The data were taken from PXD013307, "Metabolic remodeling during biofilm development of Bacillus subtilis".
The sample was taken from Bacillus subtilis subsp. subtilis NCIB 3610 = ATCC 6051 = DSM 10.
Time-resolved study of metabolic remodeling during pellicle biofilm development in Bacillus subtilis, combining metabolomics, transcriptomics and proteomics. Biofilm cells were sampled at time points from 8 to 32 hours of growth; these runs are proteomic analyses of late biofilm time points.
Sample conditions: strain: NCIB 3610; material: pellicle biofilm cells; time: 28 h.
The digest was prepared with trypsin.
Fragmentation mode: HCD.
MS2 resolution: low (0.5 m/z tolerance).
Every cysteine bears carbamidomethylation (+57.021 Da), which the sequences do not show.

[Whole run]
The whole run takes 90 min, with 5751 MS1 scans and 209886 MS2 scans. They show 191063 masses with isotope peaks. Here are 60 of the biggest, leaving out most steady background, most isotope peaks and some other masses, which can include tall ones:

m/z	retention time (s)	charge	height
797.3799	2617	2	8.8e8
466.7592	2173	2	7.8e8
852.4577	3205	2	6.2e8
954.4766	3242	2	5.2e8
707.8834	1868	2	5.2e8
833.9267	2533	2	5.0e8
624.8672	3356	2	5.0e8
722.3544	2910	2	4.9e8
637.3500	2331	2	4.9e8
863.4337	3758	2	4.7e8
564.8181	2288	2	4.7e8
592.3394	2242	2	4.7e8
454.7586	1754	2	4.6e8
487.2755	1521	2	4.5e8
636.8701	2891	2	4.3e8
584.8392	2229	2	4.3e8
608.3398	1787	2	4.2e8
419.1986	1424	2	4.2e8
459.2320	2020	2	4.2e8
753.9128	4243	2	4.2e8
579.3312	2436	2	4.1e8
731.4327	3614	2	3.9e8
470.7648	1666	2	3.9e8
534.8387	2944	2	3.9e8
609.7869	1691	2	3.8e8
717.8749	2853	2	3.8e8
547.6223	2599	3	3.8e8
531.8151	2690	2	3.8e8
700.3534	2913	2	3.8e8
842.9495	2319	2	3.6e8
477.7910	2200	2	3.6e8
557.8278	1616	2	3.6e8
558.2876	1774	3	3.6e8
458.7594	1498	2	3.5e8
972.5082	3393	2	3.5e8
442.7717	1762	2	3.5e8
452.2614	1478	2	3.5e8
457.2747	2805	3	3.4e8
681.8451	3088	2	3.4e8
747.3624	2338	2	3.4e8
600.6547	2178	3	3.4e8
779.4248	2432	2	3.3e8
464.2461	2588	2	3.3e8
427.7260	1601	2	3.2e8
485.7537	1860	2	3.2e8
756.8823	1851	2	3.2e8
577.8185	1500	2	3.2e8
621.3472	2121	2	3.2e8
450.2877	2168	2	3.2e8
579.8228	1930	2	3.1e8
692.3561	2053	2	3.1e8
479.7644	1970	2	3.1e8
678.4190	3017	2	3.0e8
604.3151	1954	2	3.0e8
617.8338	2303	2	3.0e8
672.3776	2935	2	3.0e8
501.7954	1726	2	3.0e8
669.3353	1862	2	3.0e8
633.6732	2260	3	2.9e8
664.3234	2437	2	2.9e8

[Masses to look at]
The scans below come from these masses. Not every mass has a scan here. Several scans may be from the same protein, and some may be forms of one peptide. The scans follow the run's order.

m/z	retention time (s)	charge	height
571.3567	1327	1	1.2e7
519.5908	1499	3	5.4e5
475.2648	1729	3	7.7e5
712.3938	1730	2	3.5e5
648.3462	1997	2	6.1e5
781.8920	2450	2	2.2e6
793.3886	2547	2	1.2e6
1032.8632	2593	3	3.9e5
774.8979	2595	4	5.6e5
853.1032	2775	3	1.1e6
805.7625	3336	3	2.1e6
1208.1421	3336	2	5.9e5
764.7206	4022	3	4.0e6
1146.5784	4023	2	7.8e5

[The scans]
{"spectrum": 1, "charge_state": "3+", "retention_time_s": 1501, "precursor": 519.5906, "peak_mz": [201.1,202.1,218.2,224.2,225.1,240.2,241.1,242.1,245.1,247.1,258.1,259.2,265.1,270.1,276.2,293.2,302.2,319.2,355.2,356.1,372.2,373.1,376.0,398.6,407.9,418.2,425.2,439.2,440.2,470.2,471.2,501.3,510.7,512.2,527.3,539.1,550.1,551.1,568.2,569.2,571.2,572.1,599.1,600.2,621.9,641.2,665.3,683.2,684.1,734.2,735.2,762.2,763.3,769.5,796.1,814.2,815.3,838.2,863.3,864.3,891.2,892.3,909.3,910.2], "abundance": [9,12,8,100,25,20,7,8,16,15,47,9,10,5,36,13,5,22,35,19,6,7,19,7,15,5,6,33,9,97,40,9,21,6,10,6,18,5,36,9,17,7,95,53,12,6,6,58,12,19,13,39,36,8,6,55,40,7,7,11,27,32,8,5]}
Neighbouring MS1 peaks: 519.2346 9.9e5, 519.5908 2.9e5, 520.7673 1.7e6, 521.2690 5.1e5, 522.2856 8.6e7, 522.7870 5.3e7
Likeliest peptide: SNIGSFSTLNSHHR - good, 90%
Annotated peaks:
b2: 202.1
b4-NH3: 355.2
b4: 372.2
y9 2+: 550.1
y11 2+: 621.9
y7: 864.3

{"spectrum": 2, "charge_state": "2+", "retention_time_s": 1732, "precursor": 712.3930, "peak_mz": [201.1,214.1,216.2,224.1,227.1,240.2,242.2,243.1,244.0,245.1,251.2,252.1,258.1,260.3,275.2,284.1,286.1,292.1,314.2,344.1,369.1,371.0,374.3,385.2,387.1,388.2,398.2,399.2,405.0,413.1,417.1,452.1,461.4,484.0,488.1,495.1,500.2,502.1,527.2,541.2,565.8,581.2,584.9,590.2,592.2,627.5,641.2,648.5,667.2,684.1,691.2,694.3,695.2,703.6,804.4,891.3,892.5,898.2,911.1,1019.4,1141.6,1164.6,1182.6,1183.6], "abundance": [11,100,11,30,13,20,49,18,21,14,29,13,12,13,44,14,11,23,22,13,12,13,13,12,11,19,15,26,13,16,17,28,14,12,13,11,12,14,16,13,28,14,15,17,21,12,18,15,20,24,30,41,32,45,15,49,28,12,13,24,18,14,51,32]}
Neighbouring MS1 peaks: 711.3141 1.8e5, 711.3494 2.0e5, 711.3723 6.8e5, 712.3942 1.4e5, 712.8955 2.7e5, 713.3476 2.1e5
Likeliest peptide: QIYQSITESVKK - firm, 99%
Annotated peaks:
a2: 214.1
b2-H2O: 224.1
b2: 242.2
y2-NH3: 258.1
y2: 275.2
y3: 374.3
b3-H2O: 387.1
b3-NH3: 388.2
b3: 405.0
y4: 461.4
y5: 590.2
y11 2+: 648.5
y6: 691.2
prec-H2O 2+: 703.6
y7: 804.4
y8: 891.3
y8 isotope: 892.5
y9: 1019.4
y10: 1182.6
y10 isotope: 1183.6

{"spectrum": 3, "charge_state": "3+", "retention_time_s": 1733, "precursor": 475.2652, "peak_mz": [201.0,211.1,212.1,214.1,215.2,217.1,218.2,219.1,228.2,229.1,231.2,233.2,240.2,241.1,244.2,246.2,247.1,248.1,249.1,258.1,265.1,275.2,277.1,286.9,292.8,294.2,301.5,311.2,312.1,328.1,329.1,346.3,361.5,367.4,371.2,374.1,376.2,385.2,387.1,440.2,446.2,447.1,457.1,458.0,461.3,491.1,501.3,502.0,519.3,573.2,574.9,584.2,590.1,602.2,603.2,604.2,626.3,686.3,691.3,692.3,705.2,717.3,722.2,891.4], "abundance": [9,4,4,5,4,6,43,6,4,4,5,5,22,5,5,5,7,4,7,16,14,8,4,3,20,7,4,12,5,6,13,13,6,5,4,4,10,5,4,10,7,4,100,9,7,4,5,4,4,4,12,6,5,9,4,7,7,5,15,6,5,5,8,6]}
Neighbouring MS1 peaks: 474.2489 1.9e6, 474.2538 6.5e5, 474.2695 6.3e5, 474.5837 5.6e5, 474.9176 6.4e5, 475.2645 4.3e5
Same neutral mass as scan 2, in a different charge state and at about the same time. Recurring here: that scan's y2, y3, y4, y6 and y8.
Likeliest peptide: QIYQSITESVKK - firm, 99%
Annotated peaks:
a2: 214.1
y2-NH3: 258.1
y2: 275.2
y6 2+: 346.3
y3: 374.1
y4: 461.3
b5-H2O: 602.2
y6: 691.3
y6 isotope: 692.3
y8: 891.4

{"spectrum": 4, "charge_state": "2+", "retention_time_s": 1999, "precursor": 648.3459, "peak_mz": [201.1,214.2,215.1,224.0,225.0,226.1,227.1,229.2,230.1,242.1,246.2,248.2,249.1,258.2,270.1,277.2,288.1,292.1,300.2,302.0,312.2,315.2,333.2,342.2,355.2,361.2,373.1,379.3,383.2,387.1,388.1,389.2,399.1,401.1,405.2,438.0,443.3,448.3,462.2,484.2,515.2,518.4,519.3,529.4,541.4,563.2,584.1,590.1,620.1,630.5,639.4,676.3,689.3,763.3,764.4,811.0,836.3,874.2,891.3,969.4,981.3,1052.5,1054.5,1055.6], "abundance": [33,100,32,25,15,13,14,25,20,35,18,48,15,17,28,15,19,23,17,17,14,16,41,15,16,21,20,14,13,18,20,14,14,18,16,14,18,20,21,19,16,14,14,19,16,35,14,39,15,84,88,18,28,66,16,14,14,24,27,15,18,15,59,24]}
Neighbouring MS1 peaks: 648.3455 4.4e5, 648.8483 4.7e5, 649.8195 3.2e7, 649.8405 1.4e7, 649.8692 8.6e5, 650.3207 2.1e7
Compared with scan 2, the neutral mass is about 128.09 Da lighter. Recurring here: scan 2's b2 and b3. Moved by the same mass: that scan's y3 to 246.2 (y2 here), y4 to 333.2 (y3 here), y5 to 462.2 (y4 here), y6 to 563.2 (y5 here), y7 to 676.3 (y6 here).
Likeliest peptide: QIYQSITESVK - firm, 99%
Annotated peaks:
a2: 214.2
b2-H2O: 224.0
b2: 242.1
y2: 246.2
y3: 333.2
b3-H2O: 387.1
b3-NH3: 388.1
b3: 405.2
y4: 462.2
b4-H2O: 515.2
y5: 563.2
b5: 620.1
prec-H2O 2+: 639.4
y6: 676.3
y7: 763.3
y7 isotope: 764.4
y8: 891.3
y9: 1054.5
y9 isotope: 1055.6

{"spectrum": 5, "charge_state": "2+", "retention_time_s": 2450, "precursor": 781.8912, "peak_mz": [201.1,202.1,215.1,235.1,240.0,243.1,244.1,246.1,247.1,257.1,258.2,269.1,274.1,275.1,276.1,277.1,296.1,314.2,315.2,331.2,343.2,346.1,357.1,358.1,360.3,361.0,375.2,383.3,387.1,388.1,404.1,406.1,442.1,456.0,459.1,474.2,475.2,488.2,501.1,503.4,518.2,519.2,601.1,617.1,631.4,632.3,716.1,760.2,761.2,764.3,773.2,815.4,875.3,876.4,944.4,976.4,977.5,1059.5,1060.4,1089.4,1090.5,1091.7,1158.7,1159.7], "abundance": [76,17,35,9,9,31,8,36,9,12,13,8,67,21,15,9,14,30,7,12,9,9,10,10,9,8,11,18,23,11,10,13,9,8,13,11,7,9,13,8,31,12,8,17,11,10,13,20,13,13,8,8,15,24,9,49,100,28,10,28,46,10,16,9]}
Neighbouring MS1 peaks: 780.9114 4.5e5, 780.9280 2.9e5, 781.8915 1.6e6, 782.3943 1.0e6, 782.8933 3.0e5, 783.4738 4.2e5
Likeliest peptide: TVLCITDELNQEK - firm, 99%
Annotated peaks:
b2: 201.1
b3-H2O: 296.1
b3: 314.2
y3-NH3: 387.1
y3: 404.1
b4-H2O: 456.0
b4: 474.2
y4-NH3: 501.1
y4: 518.2
y4 isotope: 519.2
y5: 631.4
y6: 760.2
y6 isotope: 761.2
y7: 875.3
y8: 976.4
y9: 1089.4

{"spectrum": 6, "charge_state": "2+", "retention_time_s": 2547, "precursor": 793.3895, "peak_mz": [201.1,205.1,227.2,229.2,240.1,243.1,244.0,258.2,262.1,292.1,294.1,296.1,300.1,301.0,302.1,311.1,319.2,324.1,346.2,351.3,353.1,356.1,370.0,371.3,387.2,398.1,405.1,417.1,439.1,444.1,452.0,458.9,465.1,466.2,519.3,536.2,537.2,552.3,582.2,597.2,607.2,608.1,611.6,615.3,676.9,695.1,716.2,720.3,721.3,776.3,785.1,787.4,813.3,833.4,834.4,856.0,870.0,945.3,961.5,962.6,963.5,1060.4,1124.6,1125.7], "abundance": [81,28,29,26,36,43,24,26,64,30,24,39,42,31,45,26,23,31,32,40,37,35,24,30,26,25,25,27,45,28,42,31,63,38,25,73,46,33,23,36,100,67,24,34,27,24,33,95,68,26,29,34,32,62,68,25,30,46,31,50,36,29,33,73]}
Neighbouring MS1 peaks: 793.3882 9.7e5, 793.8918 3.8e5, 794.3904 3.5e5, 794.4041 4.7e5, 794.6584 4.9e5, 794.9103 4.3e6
Likeliest peptide: AETCYQLLAANGFK - firm, 99%
Annotated peaks:
b2: 201.1
y2: 294.1
b3: 302.1
y3: 351.3
b4-H2O: 444.1
y4: 465.1
y5-NH3: 519.3
y5: 536.2
b5-H2O or y6: 607.2
y7: 720.3
y8: 833.4
y9: 961.5
y10: 1124.6

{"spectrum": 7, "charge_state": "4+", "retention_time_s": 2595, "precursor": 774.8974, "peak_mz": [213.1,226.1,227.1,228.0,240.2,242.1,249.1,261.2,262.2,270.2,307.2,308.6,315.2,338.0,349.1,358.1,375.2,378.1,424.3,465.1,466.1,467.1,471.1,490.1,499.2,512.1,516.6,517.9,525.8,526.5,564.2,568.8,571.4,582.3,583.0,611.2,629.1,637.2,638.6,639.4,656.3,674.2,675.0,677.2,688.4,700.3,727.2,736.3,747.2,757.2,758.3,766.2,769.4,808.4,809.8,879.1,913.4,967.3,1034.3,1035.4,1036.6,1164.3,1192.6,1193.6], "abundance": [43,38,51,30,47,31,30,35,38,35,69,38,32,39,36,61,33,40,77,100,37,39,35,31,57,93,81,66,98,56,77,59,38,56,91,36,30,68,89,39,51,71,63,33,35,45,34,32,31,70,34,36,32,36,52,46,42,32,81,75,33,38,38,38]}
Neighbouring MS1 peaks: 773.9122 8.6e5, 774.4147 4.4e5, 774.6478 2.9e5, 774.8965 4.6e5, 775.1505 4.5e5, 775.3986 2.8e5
Likeliest peptide: GQYLHQVSHILALQSEKEPEMLVSACK at M+1 - good, 95%
Annotated peaks:
y2: 307.2
b3: 349.1
y3: 378.1
y4: 465.1
y4 isotope: 466.1
b9 2+: 525.8
y5: 564.2
y6: 677.2
b6: 727.2
y7: 808.4
b8: 913.4
y17 2+ or b17 2+: 967.3
y9: 1034.3

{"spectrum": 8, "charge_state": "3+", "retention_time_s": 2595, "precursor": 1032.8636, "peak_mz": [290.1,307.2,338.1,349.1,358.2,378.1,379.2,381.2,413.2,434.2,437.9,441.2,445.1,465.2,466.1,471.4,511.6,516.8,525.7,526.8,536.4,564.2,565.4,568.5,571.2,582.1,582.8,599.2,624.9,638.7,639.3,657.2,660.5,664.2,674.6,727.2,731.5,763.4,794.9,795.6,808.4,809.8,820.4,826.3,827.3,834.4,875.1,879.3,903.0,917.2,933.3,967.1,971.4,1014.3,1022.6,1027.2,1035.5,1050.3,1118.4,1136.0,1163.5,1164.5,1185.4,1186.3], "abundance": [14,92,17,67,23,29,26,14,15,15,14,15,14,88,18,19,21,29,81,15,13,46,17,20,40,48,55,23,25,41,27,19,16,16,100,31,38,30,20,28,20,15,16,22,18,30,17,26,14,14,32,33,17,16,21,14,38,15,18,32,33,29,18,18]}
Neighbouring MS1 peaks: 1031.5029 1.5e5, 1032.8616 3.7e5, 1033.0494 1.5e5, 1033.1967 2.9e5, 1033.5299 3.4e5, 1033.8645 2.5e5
Likeliest peptide: GQYLHQVSHILALQSEKEPEMLVSACK at M+1 - firm, 98%
Annotated peaks:
y2: 307.2
b3: 349.1
y3: 378.1
a4: 434.2
b4-NH3: 445.1
y4: 465.2
y4 isotope: 466.1
b9 2+: 525.7
y5: 564.2
y5 isotope: 565.4
b10 2+ or y10 2+: 582.8
b5: 599.2
b12 2+: 674.6
b6: 727.2
b14 2+: 794.9
y7: 808.4
b7: 826.3
y15 2+: 875.1
b16 2+: 903.0
y17 2+ or b17 2+: 967.1
b18-H2O 2+ or a9: 1022.6
b9: 1050.3
y20 2+: 1136.0
y10 or b10: 1163.5
y21 2+: 1185.4

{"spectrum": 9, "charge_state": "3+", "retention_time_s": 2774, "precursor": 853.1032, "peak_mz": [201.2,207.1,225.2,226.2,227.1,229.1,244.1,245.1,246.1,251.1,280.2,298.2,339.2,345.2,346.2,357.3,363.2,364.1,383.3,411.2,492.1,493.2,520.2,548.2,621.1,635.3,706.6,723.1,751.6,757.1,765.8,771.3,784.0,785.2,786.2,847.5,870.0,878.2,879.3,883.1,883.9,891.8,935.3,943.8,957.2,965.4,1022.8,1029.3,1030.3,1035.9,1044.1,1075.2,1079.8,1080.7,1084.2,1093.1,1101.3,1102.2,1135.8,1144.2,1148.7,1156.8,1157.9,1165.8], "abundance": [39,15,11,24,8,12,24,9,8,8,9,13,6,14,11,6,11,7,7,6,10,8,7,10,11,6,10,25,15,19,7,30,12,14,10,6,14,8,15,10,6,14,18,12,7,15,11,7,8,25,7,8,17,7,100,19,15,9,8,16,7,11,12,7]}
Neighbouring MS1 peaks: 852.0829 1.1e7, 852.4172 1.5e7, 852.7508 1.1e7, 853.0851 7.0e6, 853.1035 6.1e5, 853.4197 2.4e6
Likeliest peptide: RNSEMHQIQLGENYAPSLSRVK - tentative, 45%; alternatively something else - tentative, 55%
Annotated peaks:
y2-NH3: 229.1
b4 2+: 244.1
y6 2+: 345.2
b16 2+: 935.3
y20 2+: 1144.2
b20 2+: 1156.8

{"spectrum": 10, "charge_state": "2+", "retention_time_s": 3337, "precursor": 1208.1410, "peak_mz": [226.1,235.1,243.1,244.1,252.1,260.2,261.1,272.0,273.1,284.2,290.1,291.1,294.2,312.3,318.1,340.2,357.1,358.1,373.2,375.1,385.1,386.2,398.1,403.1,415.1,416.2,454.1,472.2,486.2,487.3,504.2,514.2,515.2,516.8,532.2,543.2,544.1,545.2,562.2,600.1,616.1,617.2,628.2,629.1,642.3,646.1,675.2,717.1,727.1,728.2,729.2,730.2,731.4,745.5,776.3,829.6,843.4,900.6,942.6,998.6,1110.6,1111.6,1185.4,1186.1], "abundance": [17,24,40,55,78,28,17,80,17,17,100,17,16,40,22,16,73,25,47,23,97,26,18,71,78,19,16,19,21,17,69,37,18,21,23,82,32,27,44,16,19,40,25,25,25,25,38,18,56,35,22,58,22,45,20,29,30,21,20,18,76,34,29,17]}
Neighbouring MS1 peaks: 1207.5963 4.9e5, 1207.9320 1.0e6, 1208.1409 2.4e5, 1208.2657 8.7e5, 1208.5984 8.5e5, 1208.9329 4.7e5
Likeliest peptide: NHYFLTSTQNVPLAVLLGENGK - firm, 98%
Annotated peaks:
b2-NH3: 235.1
b2: 252.1
y3: 318.1
b3-NH3: 398.1
b3: 415.1
b3 isotope: 416.2
y5-H2O: 486.2
y5: 504.2
b4: 562.2
y6: 617.2
b5: 675.2
b6: 776.3
b15 2+: 843.4
y9: 900.6
y11: 1110.6
y11 isotope: 1111.6

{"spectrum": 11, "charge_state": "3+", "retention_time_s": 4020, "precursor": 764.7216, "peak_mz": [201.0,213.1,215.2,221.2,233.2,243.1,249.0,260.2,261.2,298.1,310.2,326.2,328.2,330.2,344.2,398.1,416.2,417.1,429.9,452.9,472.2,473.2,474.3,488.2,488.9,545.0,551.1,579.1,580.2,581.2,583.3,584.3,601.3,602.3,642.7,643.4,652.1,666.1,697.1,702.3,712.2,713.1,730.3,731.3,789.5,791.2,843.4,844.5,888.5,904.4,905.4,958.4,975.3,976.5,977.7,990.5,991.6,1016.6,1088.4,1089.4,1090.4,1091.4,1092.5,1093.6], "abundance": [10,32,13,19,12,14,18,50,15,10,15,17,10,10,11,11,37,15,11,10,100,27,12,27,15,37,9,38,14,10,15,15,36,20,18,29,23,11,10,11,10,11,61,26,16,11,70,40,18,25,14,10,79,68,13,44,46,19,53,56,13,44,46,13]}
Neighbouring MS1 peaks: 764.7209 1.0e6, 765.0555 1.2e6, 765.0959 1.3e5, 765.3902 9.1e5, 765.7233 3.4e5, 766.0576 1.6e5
Likeliest peptide: DYHYPDLALLTFLEEPDIK - firm, 99%
Annotated peaks:
y2-NH3: 243.1
y2: 260.2
b3-H2O: 398.1
b3: 416.2
b7 2+: 452.9
y4: 472.2
y4 isotope: 473.2
b8 2+: 488.2
b9 2+: 545.0
a4: 551.1
b4: 579.1
b4 isotope: 580.2
y5-H2O: 583.3
y5: 601.3
b11 2+: 652.1
y6: 730.3
y6 isotope: 731.3
y7: 843.4
y7 isotope: 844.5
b7: 904.4
b7 isotope: 905.4
b8: 975.3
y8: 990.5
b9: 1088.4
y18 2+: 1089.4
y9: 1091.4

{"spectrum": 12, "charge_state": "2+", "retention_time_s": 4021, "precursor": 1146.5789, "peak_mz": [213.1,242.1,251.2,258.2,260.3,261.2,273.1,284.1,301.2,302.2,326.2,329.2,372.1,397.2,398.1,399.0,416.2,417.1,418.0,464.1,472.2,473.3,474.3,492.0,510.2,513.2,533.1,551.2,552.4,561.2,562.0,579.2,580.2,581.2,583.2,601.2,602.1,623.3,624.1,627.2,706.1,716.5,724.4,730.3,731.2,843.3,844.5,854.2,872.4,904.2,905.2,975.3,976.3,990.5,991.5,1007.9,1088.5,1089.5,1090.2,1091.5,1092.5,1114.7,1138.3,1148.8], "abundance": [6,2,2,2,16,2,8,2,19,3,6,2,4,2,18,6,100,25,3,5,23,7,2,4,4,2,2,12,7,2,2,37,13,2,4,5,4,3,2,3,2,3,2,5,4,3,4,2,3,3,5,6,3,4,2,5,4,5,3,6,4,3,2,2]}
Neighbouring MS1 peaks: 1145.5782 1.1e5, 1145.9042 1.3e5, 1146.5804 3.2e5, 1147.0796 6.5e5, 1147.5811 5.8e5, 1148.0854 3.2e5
Same neutral mass as scan 11, in a different charge state and at about the same time. Recurring here: scan 11's b9, y2, y4, y5, y6, y7, y8 and y9.
Likeliest peptide: DYHYPDLALLTFLEEPDIK - firm, 99%
Annotated peaks:
y2-H2O: 242.1
y2: 260.3
b3-H2O: 398.1
b3-H2O isotope: 399.0
b3: 416.2
b3 isotope: 417.1
y4: 472.2
y4 isotope: 473.3
a4: 551.2
b4-H2O: 561.2
b4: 579.2
b4 isotope: 580.2
y5-H2O: 583.2
y5: 601.2
y6: 730.3
y7: 843.3
b8: 975.3
b8 isotope: 976.3
y8: 990.5
y8 isotope: 991.5
b9: 1088.5
y9: 1091.5
y9 isotope: 1092.5

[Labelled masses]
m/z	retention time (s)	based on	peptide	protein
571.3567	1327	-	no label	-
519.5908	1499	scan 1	SNIGSFSTLNSHHR	yeaA
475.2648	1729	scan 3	QIYQSITESVKK	yeaA
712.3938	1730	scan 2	QIYQSITESVKK	yeaA
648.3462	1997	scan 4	QIYQSITESVK	yeaA
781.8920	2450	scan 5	TVLCITDELNQEK	yeaA
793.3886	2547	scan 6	AETCYQLLAANGFK	yeaA
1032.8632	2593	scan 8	GQYLHQVSHILALQSEKEPEMLVSACK at M+1	yeaA
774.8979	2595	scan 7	GQYLHQVSHILALQSEKEPEMLVSACK at M+1	yeaA
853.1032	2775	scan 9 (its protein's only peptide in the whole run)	RNSEMHQIQLGENYAPSLSRVK (only a guess)	yviE, if the peptide is right (rests on one peptide)
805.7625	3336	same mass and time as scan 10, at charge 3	NHYFLTSTQNVPLAVLLGENGK	yeaA
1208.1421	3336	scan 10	NHYFLTSTQNVPLAVLLGENGK	yeaA
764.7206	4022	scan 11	DYHYPDLALLTFLEEPDIK	yeaA
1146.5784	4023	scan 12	DYHYPDLALLTFLEEPDIK	yeaA

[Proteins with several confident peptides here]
- Scans 1, 2, 3, 4, 5, 6, 7, 8, 10, 11 and 12: 8 peptides of Uncharacterized protein YeaA (yeaA, O34803). These scans cover residues 62-75, 149-170, 178-191, 193-231 and 234-265 of its 329 residues.